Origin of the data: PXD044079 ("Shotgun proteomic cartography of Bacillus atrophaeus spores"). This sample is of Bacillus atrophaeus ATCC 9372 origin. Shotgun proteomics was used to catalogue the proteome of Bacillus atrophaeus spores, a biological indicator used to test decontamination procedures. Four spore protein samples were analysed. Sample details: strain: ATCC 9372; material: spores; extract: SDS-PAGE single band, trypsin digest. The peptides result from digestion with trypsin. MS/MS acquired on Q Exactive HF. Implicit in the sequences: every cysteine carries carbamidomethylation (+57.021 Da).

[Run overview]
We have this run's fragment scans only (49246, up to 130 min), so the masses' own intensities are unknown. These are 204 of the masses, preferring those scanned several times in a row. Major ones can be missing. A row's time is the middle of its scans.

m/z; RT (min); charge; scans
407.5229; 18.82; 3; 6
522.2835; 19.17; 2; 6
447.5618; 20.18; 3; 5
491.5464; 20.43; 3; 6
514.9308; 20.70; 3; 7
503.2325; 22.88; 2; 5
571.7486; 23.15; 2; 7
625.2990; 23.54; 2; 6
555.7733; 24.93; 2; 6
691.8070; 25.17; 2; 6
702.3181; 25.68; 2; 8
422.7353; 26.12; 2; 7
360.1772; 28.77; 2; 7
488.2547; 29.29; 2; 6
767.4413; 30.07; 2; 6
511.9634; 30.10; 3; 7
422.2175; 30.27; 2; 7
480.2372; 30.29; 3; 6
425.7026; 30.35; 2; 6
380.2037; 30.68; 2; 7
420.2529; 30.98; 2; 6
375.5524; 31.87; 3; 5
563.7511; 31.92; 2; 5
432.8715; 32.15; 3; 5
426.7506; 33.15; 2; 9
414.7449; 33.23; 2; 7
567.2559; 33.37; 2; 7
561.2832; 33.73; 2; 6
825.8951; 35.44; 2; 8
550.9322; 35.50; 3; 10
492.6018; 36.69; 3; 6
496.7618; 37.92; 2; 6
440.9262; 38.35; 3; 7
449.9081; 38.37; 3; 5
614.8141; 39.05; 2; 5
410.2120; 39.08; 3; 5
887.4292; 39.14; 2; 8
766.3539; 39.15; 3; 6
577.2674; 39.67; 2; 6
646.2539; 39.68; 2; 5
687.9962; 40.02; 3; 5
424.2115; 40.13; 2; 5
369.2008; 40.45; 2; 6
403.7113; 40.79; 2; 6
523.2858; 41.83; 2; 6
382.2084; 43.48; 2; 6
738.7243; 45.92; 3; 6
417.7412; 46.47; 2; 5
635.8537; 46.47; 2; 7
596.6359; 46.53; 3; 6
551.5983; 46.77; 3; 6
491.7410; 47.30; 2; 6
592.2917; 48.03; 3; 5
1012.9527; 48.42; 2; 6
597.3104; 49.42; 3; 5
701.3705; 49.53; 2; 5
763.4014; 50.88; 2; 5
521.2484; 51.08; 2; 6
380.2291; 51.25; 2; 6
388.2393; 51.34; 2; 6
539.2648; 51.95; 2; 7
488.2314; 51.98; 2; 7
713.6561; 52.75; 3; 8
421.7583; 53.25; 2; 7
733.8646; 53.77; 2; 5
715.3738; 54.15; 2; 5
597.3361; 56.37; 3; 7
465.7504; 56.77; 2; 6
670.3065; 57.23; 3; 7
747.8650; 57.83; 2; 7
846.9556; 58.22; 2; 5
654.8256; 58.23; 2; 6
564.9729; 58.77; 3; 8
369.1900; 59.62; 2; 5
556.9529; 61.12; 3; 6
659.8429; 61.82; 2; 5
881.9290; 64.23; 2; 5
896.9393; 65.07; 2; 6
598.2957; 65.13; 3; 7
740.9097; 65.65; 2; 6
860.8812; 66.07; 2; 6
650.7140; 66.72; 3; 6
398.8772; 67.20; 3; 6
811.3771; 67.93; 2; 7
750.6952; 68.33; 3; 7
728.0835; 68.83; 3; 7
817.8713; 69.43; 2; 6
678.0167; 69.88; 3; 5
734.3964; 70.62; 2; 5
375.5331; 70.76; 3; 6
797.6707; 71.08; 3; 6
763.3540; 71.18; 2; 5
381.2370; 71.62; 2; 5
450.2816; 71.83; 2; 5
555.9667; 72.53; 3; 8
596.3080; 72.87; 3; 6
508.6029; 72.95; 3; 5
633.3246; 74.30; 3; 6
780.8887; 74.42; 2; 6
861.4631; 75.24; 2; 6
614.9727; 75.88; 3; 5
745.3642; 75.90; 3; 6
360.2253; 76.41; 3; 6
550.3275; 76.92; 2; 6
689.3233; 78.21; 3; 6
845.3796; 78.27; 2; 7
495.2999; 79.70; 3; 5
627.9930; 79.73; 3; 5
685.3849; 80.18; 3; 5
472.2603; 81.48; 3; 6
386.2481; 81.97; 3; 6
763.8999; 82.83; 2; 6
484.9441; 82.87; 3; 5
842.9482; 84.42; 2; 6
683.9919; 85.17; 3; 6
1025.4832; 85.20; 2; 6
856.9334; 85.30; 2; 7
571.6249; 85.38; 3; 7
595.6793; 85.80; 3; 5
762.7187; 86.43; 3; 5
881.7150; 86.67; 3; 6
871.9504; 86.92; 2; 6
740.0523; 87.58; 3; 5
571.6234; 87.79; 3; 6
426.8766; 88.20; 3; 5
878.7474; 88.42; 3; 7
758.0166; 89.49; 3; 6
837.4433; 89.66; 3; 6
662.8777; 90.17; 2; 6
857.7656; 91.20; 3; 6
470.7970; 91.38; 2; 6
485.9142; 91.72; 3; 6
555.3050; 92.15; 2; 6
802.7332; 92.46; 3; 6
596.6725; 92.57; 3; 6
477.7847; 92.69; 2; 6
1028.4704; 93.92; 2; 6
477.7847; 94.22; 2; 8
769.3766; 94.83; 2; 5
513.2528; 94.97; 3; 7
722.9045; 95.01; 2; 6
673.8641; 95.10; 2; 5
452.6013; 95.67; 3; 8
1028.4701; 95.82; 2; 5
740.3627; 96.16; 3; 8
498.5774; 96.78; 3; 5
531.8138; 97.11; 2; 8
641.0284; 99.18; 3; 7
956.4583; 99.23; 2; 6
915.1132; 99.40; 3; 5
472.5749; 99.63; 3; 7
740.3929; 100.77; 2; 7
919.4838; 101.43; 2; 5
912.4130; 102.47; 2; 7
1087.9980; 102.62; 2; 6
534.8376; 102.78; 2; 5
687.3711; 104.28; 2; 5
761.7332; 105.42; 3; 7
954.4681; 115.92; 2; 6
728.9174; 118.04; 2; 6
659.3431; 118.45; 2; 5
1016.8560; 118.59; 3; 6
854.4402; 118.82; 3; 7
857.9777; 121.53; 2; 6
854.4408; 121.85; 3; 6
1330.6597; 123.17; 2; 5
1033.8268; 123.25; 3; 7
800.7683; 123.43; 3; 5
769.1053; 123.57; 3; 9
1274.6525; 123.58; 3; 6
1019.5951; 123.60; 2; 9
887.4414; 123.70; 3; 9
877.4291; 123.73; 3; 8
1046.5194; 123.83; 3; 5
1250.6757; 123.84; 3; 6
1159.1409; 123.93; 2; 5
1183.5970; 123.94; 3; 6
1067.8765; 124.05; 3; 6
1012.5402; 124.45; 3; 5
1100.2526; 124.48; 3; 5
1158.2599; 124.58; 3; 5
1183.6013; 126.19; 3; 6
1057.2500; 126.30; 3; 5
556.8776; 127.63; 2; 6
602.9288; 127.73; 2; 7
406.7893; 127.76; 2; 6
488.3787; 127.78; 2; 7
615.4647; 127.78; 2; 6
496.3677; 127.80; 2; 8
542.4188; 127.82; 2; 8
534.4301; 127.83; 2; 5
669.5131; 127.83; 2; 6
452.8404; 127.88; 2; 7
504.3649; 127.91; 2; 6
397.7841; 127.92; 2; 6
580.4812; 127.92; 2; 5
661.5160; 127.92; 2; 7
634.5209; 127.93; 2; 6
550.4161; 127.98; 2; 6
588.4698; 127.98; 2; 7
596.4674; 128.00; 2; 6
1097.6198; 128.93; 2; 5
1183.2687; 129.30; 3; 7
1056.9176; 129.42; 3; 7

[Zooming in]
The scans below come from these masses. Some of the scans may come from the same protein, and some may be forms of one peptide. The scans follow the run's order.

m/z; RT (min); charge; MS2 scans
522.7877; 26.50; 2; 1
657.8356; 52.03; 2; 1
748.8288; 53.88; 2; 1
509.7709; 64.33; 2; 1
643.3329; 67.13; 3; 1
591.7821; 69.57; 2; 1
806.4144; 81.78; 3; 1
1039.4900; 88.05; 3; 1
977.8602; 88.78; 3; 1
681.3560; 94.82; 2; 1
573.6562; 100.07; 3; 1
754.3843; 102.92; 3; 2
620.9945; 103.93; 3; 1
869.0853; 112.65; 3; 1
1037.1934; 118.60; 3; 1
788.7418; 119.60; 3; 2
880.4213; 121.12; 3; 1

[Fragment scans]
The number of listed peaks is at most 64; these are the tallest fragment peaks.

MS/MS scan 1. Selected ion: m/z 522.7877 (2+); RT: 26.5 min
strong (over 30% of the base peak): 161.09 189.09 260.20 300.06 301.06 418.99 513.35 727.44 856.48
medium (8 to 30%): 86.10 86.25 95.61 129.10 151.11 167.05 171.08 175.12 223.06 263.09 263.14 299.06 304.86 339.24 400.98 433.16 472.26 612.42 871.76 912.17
Best hit: TSEDVPLKR
Match probability: 0.99
Alternatives: nothing close
Fragment matches:
175.12 → y1 +R
513.35 → y4 +PLK
612.42 → y5 +V
727.44 → y6 +D
856.48 → y7 +E
472.26 → y8++ +S
189.09 → b2 +TS
433.16 → b4 +ED
171.08 → b2-H2O
161.09 → a2
86.10 → Imm-L/I

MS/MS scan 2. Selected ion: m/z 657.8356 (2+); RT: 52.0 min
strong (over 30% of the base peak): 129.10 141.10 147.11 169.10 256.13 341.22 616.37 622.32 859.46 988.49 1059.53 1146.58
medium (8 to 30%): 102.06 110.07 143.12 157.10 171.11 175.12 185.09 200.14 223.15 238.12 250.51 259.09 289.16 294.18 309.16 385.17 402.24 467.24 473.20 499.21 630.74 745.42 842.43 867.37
Best hit: APSAENETLLNR
Match probability: 0.99
Alternatives: nothing close
Fragment matches:
175.12 → y1 +R
289.16 → y2 +N
402.24 → y3 +L
616.37 → y5 +TL
745.42 → y6 +E
859.46 → y7 +N
988.49 → y8 +E
1059.53 → y9 +A
1146.58 → y10 +S
622.32 → y11++ +P
169.10 → b2 +AP
256.13 → b3 +S
842.43 → y7-NH3
238.12 → b3-H2O
309.16 → b4-H2O
141.10 → a2
157.10 → internal-PS-CO
185.09 → internal-PS
341.22 → internal-LLN
385.17 → internal-PSAE
102.06 → Imm-E

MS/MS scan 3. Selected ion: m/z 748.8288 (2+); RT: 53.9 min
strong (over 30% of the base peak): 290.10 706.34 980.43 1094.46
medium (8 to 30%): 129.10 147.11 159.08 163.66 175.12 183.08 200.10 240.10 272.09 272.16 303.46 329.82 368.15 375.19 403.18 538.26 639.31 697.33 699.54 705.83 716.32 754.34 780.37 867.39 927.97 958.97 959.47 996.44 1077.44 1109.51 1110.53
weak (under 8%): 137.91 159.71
Best hit: SSDINPEDTYEAR
Match probability: 0.99
Alternatives: nothing close
Fragment matches:
175.12 → y1 +R
538.26 → y4 +YEA
639.31 → y5 +T
754.34 → y6 +D
980.43 → y8 +PE
1094.46 → y9 +N
290.10 → b3 +SSD
403.18 → b4 +I
1077.44 → y9-NH3
272.09 → b3-H2O

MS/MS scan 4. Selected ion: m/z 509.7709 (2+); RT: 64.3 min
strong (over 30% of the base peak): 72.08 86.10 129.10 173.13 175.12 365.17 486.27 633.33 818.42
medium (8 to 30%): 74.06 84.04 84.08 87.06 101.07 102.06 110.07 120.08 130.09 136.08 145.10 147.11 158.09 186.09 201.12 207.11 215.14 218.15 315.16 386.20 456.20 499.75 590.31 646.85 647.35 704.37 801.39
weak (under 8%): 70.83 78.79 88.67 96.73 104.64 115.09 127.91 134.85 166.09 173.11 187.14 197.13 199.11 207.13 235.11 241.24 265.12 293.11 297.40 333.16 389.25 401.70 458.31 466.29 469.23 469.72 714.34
Best hit: SINAFPVDR
Match probability: 0.99
Alternatives: nothing close
Fragment matches:
175.12 → y1 +R
486.27 → y4 +PVD
633.33 → y5 +F
704.37 → y6 +A
818.42 → y7 +N
201.12 → b2 +SI
315.16 → b3 +N
386.20 → b4 +A
158.09 → y1-NH3
801.39 → y7-NH3
173.13 → a2
186.09 → internal-NA
197.13 → internal-PV
333.16 → internal-NAF
72.08 → Imm-V
86.10 → Imm-L/I
87.06 → Imm-N
120.08 → Imm-F

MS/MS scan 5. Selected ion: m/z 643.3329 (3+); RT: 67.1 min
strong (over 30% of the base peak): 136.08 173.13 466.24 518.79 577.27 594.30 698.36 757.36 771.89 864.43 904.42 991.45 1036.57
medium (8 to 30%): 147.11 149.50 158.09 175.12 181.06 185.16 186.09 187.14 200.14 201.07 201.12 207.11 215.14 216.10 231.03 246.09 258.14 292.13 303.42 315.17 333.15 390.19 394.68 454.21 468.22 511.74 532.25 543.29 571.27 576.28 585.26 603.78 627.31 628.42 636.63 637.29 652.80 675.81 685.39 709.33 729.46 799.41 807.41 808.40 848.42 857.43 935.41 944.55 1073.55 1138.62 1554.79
Best hit: SINAFPVDRENPGPSSIK
Match probability: 0.90
Alternatives: nothing close
Fragment matches:
147.11 → y1 +K
685.39 → y7
698.36 → y13++
771.89 → y14++ +F
807.41 → y15++ +A
864.43 → y16++ +N
201.12 → b2 +SI
315.17 → b3 +N
173.13 → a2
333.15 → internal-NAF
Likely also present: NDREKYESFYQSFGR, charge 3, m/z 642.63; its peaks: y1 175.12, y4 466.24, y5 594.30, y6 757.36, y7 904.42

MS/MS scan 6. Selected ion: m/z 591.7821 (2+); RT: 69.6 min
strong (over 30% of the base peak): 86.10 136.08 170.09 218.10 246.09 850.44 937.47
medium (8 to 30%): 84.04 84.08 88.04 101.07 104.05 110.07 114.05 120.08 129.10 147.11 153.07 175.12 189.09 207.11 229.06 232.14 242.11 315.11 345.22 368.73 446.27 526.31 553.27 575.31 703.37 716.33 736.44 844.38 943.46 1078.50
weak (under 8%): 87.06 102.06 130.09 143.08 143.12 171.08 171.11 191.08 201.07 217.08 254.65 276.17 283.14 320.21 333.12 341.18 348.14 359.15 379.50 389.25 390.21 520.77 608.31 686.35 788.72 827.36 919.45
Best hit: NMSFQETLGR
Match probability: 0.99
Alternatives: nothing close
Fragment matches:
175.12 → y1 +R
232.14 → y2 +G
345.22 → y3 +L
446.27 → y4 +T
575.31 → y5 +E
703.37 → y6 +Q
850.44 → y7 +F
937.47 → y8 +S
246.09 → b2 +NM
333.12 → b3 +S
686.35 → y6-NH3
229.06 → b2-NH3
315.11 → b3-H2O
87.06 → a1
218.10 → a2
143.12 → internal-LG-CO
171.11 → internal-LG
84.04 → Imm-E-H2O
86.10 → Imm-L/I
101.07 → Imm-Q
102.06 → Imm-E
104.05 → Imm-M
120.08 → Imm-F

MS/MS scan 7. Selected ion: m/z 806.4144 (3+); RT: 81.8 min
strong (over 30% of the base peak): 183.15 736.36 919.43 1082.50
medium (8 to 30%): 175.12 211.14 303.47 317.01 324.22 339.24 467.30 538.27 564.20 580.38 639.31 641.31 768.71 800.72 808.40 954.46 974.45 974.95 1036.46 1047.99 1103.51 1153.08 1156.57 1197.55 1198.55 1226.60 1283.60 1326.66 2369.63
Best hit: IPLKQPDWNKDQFAPSVYDR
Match probability: 0.90
Alternatives: nothing close
Fragment matches:
175.12 → y1 +R
639.31 → y5
736.36 → y6 +P
954.46 → y8 +FA
1197.55 → y10 +DQ
919.43 → y15++
768.71 → y19+++
211.14 → b2 +IP
324.22 → b3 +L
580.38 → b5 +KQ
974.45 → y16-H2O++
974.95 → y16-NH3++
538.27 → b9-NH3++
183.15 → a2
339.24 → internal-PLK
467.30 → internal-PLKQ
1198.55 → y10 isotope

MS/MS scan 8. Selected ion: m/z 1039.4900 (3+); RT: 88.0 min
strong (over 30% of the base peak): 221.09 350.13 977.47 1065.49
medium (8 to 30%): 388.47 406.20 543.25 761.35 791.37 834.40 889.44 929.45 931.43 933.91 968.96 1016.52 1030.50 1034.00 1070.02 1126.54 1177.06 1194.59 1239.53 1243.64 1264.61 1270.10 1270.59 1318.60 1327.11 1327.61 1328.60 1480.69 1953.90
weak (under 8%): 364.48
Best hit: unassigned

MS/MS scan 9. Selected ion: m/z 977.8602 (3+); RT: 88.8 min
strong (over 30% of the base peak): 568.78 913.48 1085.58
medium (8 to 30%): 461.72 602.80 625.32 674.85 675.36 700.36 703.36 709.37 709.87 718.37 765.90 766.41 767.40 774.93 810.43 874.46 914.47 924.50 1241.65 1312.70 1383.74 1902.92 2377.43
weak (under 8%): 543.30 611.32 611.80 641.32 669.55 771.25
Best hit: LTPHINHDAHIVSIAAGVPVAELQAETK
Match probability: 0.90
Alternatives: nothing close
Fragment matches:
1085.58 → y10
543.30 → y10++
1241.65 → y12 +GV
1312.70 → y13 +A
1383.74 → y14 +A
568.78 → b10++
625.32 → b11++ +I
674.85 → b12++ +V
718.37 → b13++ +S
774.93 → b14++ +I
810.43 → b15++ +A
874.46 → b17++ +AG
709.37 → b13-H2O++
709.87 → b13-NH3++
765.90 → b14-H2O++
766.41 → b14-NH3++

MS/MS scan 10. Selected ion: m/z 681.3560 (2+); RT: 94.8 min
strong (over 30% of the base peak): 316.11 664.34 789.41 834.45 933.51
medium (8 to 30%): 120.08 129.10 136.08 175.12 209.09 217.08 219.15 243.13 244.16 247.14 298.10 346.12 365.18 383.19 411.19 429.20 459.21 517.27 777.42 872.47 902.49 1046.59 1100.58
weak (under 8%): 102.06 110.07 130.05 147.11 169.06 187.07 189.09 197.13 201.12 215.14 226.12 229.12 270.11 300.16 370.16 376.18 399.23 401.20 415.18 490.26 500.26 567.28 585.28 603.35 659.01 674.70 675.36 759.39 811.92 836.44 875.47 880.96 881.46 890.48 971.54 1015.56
Best hit: EGEIVGIFPSGTR
Match probability: 0.99
Alternatives: nothing close
Fragment matches:
175.12 → y1 +R
517.27 → y5
664.34 → y6 +F
777.42 → y7 +I
834.45 → y8 +G
933.51 → y9 +V
1046.59 → y10 +I
187.07 → b2 +EG
316.11 → b3 +E
429.20 → b4 +I
169.06 → b2-H2O
298.10 → b3-H2O
411.19 → b4-H2O
567.28 → b6-H2O
102.06 → a1
401.20 → a4
215.14 → internal-EI-CO
243.13 → internal-EI
300.16 → internal-GEI
120.08 → Imm-F

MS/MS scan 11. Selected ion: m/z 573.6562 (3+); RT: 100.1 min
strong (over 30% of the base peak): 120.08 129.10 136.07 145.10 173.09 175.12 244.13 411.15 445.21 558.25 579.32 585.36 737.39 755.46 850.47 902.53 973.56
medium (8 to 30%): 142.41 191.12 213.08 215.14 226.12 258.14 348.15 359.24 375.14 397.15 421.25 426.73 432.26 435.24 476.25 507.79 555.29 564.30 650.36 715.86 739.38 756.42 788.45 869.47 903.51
Best hit: KRDLNELLSAFSAVR
Match probability: 0.90
Alternatives: nothing close
Fragment matches:
175.12 → y1 +R
432.26 → y4 +SAV
579.32 → y5 +F
650.36 → y6 +A
737.39 → y7 +S
850.47 → y8 +L
869.47 → b7
435.24 → b7++
739.38 → b6-NH3
426.73 → b7-NH3++
258.14 → internal-SAV
120.08 → Imm-F

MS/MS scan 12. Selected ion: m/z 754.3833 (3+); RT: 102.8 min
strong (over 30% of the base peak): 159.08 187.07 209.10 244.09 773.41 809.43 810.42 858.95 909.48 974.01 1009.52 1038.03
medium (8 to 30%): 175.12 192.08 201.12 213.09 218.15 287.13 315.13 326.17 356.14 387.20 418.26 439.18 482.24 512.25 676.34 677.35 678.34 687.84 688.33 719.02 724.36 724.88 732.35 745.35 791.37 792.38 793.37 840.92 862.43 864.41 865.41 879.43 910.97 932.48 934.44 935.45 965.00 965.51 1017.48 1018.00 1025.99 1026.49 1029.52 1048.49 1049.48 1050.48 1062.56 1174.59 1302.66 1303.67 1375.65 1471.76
Best hit: DAGAETVGLRFEELPEETVAK
Match probability: 0.99
Alternatives: nothing close
Fragment matches:
218.15 → y2 +AK
418.26 → y4 +TV
676.34 → y6 +EE
773.41 → y7 +P
387.20 → y7++
724.36 → y12++
809.43 → y14++ +GL
858.95 → y15++ +V
909.48 → y16++ +T
974.01 → y17++ +E
1009.52 → y18++ +A
1038.03 → y19++ +G
187.07 → b2 +DA
244.09 → b3 +G
315.13 → b4 +A
1375.65 → b13
688.33 → b13++
201.12 → y2-NH3
965.00 → y17-H2O++
965.51 → y17-NH3++
1029.52 → y19-NH3++
159.08 → a2
287.13 → a4
356.14 → internal-PEE

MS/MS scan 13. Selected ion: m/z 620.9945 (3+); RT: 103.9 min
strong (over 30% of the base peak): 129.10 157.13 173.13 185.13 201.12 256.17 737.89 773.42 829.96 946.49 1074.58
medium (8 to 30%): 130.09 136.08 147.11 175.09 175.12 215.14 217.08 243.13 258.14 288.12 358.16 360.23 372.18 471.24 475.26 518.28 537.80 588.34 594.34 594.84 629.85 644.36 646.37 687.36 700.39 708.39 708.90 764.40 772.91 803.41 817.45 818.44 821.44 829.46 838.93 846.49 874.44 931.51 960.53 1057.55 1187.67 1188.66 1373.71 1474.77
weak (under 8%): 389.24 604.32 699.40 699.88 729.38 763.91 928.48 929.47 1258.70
Best hit: LAAMTDALNNSIKELEK
Match probability: 0.99
Alternatives: nothing close
Fragment matches:
147.11 → y1 +K
389.24 → y3 +LE
518.28 → y4 +E
646.37 → y5 +K
846.49 → y7 +SI
960.53 → y8 +N
1074.58 → y9 +N
537.80 → y9++
1187.67 → y10 +L
594.34 → y10++
1258.70 → y11 +A
629.85 → y11++
1373.71 → y12 +D
687.36 → y12++
1474.77 → y13 +T
737.89 → y13++
803.41 → y14++ +M
838.93 → y15++ +A
874.44 → y16++ +A
185.13 → b2 +LA
256.17 → b3 +A
129.10 → y1-H2O
130.09 → y1-NH3
258.14 → y2-H2O
829.46 → y7-NH3
1057.55 → y9-NH3
729.38 → y13-NH3++
157.13 → a2
215.14 → internal-EL-CO
217.08 → internal-TD
243.13 → internal-EL
288.12 → internal-TDA
372.18 → internal-ELE
594.84 → y10++ isotope
Likely also present: SIIEEVLKETQIDGKR, charge 3, m/z 620.01; its peaks: y1 175.12, b2 201.12, y3 360.23, y4 475.26, y7 817.45, y8 946.49

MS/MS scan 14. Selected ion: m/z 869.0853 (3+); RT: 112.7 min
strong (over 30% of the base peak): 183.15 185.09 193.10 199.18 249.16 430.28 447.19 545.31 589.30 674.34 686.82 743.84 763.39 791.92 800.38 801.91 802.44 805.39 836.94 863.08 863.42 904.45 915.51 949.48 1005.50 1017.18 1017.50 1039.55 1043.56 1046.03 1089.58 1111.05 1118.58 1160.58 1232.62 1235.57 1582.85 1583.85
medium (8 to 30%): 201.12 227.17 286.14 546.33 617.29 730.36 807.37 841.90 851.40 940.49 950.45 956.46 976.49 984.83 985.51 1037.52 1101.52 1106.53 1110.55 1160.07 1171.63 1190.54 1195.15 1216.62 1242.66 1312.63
Best hit: no peptide assigned

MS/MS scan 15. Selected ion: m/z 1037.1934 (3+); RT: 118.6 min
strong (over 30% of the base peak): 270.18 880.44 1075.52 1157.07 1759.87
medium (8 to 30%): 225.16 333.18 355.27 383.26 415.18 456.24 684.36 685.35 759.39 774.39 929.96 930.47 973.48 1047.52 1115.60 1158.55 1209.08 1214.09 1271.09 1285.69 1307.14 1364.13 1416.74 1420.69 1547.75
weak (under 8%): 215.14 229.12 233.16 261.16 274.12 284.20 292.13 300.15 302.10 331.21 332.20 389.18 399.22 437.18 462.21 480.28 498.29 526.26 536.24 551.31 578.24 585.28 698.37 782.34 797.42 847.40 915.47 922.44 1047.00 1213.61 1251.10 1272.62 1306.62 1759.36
Best hit: VGLIDADIYGFSVPDMMGITVRPTVEGEK
Match probability: 0.99
Alternatives: nothing close
Fragment matches:
333.18 → y3 +GEK
462.21 → y4 +E
759.39 → y7 +PTV
915.47 → y8 +R
1115.60 → y10 +TV
1285.69 → y12 +GI
1416.74 → y13 +M
1547.75 → y14 +M
774.39 → y14++
1759.87 → y16 +PD
880.44 → y16++
929.96 → y17++ +V
973.48 → y18++ +S
1047.00 → y19++ +F
1075.52 → y20++ +G
1157.07 → y21++ +Y
1213.61 → y22++ +I
1306.62 → y24++ +AD
1364.13 → y25++ +D
1420.69 → y26++ +I
270.18 → b3 +VGL
383.26 → b4 +I
498.29 → b5 +D
684.36 → b7 +AD
480.28 → b5-H2O
551.31 → b6-H2O
355.27 → a4
215.14 → internal-IT
229.12 → internal-ID
274.12 → internal-GFS-H2O
284.20 → internal-GLI
292.13 → internal-GFS
300.15 → internal-IDA
302.10 → internal-DAD
399.22 → internal-GLID
415.18 → internal-IDAD
930.47 → y17++ isotope

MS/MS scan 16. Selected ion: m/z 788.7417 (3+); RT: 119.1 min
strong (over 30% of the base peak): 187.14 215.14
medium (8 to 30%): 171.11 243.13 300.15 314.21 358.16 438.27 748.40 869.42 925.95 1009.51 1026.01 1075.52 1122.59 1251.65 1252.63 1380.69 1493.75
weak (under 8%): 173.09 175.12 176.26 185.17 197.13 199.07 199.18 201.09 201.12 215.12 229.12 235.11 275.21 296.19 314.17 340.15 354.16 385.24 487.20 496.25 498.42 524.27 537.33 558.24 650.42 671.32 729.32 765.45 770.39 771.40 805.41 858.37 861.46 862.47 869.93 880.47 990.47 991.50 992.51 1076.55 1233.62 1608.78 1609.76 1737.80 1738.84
Best hit: TLVAEIEDLEEIEDDLVYKK
Match probability: 0.99
Alternatives: nothing close
Fragment matches:
275.21 → y2 +KK
438.27 → y3 +Y
537.33 → y4 +V
650.42 → y5 +L
765.45 → y6 +D
880.47 → y7 +D
1009.51 → y8 +E
1122.59 → y9 +I
1251.65 → y10 +E
1380.69 → y11 +E
1493.75 → y12 +L
1608.78 → y13 +D
1737.80 → y14 +E
869.42 → y14++
925.95 → y15++ +I
990.47 → y16++ +E
1026.01 → y17++ +A
1075.52 → y18++ +V
215.14 → b2 +TL
314.21 → b3 +V
385.24 → b4 +A
862.47 → y7-H2O
991.50 → y8-H2O
992.51 → y8-NH3
496.25 → y8-H2O++
1233.62 → y10-H2O
197.13 → b2-H2O
296.19 → b3-H2O
187.14 → a2
171.11 → internal-VA
173.09 → internal-AE-CO
201.09 → internal-AE
201.12 → internal-DL-CO
229.12 → internal-DL
243.13 → internal-EI
300.15 → internal-VAE
314.17 → internal-AEI
358.16 → internal-IED
487.20 → internal-EIED

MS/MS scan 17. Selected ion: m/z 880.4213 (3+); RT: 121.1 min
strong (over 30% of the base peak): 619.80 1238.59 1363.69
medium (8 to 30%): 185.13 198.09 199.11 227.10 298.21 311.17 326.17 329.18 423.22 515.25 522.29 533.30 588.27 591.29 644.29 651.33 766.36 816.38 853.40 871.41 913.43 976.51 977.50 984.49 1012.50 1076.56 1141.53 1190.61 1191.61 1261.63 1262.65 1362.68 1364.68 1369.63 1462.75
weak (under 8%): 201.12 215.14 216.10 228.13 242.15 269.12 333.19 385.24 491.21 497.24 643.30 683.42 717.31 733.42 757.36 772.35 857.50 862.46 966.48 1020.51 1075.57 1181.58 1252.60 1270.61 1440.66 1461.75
Best hit: GGITGEGAEVIQSAMPEVFDEVFEK
Match probability: 0.99
Alternatives: nothing close
Fragment matches:
423.22 → y3 +FEK
522.29 → y4 +V
651.33 → y5 +E
326.17 → y5++
766.36 → y6 +D
913.43 → y7 +F
1012.50 → y8 +V
1141.53 → y9 +E
1238.59 → y10 +P
619.80 → y10++
1369.63 → y11 +M
1440.66 → y12 +A
228.13 → b3 +GGI
329.18 → b4 +T
515.25 → b6 +GE
643.30 → b8 +GA
772.35 → b9 +E
871.41 → b10 +V
984.49 → b11 +I
1270.61 → b14 +QSA
311.17 → b4-H2O
497.24 → b6-H2O
853.40 → b10-H2O
966.48 → b11-H2O
1181.58 → b13-H2O
1252.60 → b14-H2O
198.09 → internal-QS-H2O
199.11 → internal-PE-CO
215.14 → internal-IT
216.10 → internal-QS
227.10 → internal-PE
242.15 → internal-IQ
588.27 → internal-PEVFD
717.31 → internal-PEVFDE
Likely also present: ALIVTADVNETVSLSAR, charge 2, m/z 879.99; its peaks: b2 185.13, b3 298.21, y3 333.19, y5 533.30, y7 733.42, y8 862.46, y9 976.51, y10 1075.57, y12 1261.63, y13 1362.68, y14 1461.75

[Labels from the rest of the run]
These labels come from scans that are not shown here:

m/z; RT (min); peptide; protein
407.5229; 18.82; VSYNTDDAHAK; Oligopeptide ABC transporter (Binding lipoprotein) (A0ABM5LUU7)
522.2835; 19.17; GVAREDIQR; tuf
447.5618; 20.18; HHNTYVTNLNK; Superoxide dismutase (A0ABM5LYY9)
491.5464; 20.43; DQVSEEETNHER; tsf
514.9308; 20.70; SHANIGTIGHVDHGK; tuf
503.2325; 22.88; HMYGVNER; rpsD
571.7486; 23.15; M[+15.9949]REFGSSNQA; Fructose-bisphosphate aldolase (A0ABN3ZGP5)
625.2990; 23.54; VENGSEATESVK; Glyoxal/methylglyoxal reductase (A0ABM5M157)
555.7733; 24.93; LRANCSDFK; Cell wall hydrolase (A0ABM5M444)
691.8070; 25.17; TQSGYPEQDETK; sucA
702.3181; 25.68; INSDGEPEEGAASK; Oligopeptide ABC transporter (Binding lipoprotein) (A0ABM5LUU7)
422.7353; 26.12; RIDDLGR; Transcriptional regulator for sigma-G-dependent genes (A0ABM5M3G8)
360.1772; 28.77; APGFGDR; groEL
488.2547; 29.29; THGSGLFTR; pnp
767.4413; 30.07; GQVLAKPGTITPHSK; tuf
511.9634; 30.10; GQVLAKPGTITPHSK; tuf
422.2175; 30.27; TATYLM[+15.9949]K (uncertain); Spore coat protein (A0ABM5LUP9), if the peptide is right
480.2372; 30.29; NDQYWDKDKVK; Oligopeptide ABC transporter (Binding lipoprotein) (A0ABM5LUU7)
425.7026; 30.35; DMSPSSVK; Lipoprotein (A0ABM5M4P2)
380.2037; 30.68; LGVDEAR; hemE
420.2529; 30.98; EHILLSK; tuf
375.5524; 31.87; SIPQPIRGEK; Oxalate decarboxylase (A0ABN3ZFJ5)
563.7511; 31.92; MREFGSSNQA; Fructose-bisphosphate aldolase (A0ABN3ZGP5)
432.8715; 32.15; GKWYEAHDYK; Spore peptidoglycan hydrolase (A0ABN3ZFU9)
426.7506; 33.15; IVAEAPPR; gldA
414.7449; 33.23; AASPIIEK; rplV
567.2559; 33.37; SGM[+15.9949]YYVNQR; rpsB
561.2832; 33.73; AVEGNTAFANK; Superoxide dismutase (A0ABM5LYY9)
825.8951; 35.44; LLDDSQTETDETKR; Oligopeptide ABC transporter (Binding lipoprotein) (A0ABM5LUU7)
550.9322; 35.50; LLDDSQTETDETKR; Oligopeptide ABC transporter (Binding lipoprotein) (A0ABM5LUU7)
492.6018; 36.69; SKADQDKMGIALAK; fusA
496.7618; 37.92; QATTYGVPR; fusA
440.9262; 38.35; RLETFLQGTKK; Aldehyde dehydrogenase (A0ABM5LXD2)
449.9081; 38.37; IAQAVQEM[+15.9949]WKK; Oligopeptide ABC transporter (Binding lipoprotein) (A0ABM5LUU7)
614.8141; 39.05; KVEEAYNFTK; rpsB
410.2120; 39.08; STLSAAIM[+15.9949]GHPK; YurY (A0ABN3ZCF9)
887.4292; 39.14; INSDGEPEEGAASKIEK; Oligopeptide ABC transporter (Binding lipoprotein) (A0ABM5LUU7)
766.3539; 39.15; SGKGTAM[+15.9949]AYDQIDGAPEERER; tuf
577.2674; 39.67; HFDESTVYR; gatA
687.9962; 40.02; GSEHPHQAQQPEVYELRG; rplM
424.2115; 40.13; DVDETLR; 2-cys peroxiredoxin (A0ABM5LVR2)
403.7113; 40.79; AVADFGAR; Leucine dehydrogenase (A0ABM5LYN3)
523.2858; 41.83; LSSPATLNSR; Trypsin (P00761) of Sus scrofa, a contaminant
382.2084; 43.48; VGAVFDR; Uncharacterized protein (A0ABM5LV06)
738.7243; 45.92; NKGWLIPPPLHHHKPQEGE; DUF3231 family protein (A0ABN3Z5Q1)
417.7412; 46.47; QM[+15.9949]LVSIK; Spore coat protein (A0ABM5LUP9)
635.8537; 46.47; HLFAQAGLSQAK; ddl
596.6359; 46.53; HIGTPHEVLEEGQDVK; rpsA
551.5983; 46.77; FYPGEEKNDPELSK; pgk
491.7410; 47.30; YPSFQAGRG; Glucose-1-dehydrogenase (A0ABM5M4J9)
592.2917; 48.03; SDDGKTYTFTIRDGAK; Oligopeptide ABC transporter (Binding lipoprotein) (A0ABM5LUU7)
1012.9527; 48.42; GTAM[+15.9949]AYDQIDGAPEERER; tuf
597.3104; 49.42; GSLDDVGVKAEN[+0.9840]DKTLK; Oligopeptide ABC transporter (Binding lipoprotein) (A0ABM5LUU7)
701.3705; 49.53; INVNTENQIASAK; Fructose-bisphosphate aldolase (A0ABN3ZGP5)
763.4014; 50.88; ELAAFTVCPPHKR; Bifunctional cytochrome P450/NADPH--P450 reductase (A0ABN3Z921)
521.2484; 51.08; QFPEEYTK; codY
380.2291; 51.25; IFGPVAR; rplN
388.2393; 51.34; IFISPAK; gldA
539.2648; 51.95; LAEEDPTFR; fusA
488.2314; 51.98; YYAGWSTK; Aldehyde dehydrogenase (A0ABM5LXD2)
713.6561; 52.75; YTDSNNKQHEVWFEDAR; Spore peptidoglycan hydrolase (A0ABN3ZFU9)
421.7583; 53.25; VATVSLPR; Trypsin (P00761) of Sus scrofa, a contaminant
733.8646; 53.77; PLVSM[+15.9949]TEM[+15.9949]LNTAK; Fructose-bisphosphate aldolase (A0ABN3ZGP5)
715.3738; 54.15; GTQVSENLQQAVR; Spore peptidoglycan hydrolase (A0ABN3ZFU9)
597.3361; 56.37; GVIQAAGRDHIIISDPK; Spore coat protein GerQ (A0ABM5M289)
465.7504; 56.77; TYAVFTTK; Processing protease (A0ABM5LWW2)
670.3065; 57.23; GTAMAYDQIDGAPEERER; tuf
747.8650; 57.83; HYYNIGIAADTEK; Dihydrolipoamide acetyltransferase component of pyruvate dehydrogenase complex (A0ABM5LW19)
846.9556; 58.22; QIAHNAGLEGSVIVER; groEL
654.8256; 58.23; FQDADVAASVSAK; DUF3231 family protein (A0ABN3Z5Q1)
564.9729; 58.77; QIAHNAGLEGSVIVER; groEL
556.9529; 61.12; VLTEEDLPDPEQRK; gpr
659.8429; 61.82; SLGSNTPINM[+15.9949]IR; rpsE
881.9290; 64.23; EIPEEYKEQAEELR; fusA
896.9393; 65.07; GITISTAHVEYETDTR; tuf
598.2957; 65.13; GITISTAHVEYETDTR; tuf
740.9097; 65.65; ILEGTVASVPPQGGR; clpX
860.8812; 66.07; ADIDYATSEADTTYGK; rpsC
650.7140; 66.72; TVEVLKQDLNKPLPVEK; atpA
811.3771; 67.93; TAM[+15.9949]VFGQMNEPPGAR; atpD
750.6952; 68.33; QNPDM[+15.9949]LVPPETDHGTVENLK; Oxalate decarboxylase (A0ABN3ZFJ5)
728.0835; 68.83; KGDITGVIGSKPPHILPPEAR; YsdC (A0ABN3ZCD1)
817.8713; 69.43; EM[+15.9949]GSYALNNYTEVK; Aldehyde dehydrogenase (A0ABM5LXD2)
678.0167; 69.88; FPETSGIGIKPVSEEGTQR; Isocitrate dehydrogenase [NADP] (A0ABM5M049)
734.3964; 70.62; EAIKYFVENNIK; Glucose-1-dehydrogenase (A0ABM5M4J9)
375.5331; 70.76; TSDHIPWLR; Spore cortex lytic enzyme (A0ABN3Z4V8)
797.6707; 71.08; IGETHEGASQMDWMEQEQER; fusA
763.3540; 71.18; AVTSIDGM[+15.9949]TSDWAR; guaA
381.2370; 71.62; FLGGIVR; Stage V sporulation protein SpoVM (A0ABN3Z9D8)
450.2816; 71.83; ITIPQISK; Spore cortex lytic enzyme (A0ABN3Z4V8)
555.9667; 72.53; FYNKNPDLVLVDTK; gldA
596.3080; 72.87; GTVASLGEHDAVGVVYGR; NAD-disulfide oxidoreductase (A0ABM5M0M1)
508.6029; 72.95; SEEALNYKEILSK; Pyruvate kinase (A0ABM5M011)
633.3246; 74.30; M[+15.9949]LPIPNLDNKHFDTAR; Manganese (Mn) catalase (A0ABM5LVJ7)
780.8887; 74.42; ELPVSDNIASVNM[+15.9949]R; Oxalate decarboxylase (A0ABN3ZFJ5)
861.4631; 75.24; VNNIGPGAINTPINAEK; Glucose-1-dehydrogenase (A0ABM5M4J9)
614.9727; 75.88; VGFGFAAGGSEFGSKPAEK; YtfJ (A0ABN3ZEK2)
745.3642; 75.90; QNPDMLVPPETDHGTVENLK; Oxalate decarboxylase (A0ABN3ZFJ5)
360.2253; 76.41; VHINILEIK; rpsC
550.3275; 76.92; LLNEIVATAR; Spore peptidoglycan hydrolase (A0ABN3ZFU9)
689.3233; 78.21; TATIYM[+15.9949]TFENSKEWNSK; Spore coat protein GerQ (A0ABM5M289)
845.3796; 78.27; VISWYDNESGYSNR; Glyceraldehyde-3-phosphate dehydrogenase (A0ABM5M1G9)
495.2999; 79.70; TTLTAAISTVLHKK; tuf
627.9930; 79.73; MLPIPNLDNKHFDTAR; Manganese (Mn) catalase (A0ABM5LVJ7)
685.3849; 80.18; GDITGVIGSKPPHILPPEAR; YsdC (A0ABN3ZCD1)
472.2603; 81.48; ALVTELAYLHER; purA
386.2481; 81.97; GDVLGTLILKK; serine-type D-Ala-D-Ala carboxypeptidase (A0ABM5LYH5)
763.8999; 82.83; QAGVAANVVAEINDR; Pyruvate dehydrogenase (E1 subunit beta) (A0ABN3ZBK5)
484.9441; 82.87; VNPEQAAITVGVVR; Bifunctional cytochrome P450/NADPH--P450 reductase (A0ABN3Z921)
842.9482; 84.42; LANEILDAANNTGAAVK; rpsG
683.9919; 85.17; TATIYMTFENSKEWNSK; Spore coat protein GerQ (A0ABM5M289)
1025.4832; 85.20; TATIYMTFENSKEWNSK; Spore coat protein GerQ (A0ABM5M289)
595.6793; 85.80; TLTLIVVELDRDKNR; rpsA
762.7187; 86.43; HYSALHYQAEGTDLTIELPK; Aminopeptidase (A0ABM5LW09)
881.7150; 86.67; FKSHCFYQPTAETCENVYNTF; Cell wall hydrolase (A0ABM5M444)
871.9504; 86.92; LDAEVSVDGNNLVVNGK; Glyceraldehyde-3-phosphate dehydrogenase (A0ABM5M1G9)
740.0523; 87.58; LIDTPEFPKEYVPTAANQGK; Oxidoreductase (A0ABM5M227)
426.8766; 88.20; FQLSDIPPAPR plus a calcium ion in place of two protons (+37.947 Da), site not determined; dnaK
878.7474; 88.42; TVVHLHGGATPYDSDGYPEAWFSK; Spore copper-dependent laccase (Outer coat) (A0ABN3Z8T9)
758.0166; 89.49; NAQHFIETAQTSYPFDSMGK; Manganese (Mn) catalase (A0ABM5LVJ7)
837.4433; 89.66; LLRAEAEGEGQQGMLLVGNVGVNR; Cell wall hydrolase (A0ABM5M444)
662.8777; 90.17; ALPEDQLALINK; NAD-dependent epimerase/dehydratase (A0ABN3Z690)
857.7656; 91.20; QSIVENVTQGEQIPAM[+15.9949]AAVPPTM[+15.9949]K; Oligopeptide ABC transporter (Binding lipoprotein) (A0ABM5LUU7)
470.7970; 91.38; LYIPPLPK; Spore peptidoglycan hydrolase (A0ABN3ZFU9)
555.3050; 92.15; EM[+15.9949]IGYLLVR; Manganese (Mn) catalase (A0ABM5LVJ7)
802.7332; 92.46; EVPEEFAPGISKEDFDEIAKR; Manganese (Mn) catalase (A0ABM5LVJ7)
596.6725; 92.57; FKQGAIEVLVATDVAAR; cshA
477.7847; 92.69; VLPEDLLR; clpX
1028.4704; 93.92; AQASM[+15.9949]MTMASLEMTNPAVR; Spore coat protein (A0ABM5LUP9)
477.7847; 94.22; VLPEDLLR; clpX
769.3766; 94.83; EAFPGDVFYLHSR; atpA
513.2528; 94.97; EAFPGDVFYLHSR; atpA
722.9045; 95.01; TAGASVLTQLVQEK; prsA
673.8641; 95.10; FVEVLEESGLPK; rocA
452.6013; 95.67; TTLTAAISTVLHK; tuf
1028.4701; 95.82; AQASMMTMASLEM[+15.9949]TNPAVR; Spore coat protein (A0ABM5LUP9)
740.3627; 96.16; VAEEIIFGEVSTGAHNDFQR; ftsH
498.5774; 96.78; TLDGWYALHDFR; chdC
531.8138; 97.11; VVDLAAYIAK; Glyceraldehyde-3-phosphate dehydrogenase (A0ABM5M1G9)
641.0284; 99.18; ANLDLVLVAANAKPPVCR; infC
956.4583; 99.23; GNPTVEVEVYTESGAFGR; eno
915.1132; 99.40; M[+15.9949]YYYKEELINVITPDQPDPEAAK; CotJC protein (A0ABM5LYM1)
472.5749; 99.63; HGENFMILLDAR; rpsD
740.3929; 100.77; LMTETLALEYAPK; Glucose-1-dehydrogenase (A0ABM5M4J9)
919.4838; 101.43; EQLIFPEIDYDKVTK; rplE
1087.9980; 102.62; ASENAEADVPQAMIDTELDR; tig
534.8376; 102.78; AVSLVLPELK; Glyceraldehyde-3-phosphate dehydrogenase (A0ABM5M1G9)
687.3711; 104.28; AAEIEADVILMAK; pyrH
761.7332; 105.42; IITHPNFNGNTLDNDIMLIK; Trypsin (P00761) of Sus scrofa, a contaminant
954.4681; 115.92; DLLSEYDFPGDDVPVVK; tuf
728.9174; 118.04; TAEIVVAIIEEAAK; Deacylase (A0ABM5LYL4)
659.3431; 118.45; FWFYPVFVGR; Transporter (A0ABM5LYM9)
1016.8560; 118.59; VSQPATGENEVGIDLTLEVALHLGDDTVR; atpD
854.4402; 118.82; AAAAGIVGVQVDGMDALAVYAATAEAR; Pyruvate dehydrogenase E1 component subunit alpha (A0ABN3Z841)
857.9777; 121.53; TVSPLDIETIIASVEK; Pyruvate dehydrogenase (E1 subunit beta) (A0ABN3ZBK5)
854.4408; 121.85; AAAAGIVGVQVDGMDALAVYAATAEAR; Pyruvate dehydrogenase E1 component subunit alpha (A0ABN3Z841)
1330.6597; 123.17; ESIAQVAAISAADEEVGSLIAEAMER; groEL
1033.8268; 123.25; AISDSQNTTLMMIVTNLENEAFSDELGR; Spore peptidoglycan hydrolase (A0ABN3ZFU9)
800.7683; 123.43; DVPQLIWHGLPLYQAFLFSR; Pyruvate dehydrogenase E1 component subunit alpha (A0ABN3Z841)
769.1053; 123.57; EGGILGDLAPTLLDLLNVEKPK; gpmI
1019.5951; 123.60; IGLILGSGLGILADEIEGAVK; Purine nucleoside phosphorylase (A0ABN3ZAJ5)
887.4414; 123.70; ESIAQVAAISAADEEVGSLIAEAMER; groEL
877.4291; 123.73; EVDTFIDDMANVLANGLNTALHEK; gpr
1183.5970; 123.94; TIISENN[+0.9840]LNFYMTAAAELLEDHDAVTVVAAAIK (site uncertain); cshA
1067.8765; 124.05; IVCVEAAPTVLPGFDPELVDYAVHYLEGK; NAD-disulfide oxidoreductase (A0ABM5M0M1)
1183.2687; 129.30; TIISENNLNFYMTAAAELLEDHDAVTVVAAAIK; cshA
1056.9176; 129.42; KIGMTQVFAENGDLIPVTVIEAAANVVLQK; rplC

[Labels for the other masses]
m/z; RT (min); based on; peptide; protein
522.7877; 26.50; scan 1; TSEDVPLKR; 1-acyl-sn-glycerol-3-phosphate acyltransferase (A0ABM5LUF7)
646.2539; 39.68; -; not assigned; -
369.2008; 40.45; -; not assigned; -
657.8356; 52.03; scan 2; APSAENETLLNR; Iron-sulfur cluster carrier protein (A0ABN3ZG69)
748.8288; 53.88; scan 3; SSDINPEDTYEAR; Uncharacterized protein (A0ABN3ZE94)
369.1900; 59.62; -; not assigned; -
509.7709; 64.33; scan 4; SINAFPVDR; 1-acyl-sn-glycerol-3-phosphate acyltransferase (A0ABM5LUF7)
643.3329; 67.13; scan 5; SINAFPVDRENPGPSSIK; 1-acyl-sn-glycerol-3-phosphate acyltransferase (A0ABM5LUF7)
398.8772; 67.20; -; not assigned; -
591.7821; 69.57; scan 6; NMSFQETLGR; Pyrroline-5-carboxylate reductase (A0ABN3ZAI9)
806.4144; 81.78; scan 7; IPLKQPDWNKDQFAPSVYDR; Iron-sulfur cluster carrier protein (A0ABN3ZG69)
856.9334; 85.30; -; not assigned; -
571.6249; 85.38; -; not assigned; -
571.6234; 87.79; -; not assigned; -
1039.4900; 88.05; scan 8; not assigned; -
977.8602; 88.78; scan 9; LTPHINHDAHIVSIAAGVPVAELQAETK; Pyrroline-5-carboxylate reductase (A0ABN3ZAI9)
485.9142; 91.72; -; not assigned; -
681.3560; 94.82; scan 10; EGEIVGIFPSGTR; 1-acyl-sn-glycerol-3-phosphate acyltransferase (A0ABM5LUF7)
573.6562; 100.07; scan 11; KRDLNELLSAFSAVR; Pyrroline-5-carboxylate reductase (A0ABN3ZAI9)
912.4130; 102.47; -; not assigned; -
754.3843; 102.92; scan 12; DAGAETVGLRFEELPEETVAK; Iron-sulfur cluster carrier protein (A0ABN3ZG69)
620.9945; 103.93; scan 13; LAAMTDALNNSIKELEK; 1-acyl-sn-glycerol-3-phosphate acyltransferase (A0ABM5LUF7)
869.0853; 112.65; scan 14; not assigned; -
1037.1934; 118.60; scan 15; VGLIDADIYGFSVPDMMGITVRPTVEGEK; Iron-sulfur cluster carrier protein (A0ABN3ZG69)
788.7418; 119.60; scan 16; TLVAEIEDLEEIEDDLVYKK; Uncharacterized protein (A0ABN3ZE94)
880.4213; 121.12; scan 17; GGITGEGAEVIQSAMPEVFDEVFEK; Pyrroline-5-carboxylate reductase (A0ABN3ZAI9)
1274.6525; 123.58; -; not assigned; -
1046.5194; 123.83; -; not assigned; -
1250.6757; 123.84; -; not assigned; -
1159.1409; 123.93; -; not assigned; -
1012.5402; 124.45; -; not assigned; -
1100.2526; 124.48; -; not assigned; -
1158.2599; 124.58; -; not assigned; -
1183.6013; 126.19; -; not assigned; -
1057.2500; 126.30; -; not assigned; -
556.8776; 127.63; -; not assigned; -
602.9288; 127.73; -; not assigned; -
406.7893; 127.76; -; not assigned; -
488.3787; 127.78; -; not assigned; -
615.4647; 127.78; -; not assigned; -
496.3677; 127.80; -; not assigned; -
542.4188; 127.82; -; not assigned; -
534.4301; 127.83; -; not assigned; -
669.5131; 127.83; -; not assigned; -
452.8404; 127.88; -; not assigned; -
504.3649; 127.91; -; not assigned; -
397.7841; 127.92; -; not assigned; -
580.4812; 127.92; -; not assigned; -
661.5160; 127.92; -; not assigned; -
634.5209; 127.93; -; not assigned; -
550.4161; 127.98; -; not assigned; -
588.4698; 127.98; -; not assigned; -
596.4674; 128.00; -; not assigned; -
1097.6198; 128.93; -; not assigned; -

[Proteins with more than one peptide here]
- Scans 1, 4, 5, 10 and 13: 5 peptides of 1-acyl-sn-glycerol-3-phosphate acyltransferase (BATR1942_02390, A0ABM5LUF7). These scans cover residues 77-94, 102-123 and 178-194 of its 199 residues.
- Scans 2, 7, 12 and 15: 4 peptides of Iron-sulfur cluster carrier protein (BATR1942_19385, A0ABN3ZG69). These scans cover residues 68-88, 91-102, 138-166 and 310-329 of its 352 residues.
- Scans 3 and 16: 2 peptides of Uncharacterized protein (BATR1942_17670, A0ABN3ZE94). These scans cover residues 214-226 and 345-364 of its 408 residues.
- Scans 6, 9, 11 and 17: 4 peptides of Pyrroline-5-carboxylate reductase (BATR1942_04140, A0ABN3ZAI9). These scans cover residues 83-110, 142-156, 218-227 and 232-256 of its 272 residues.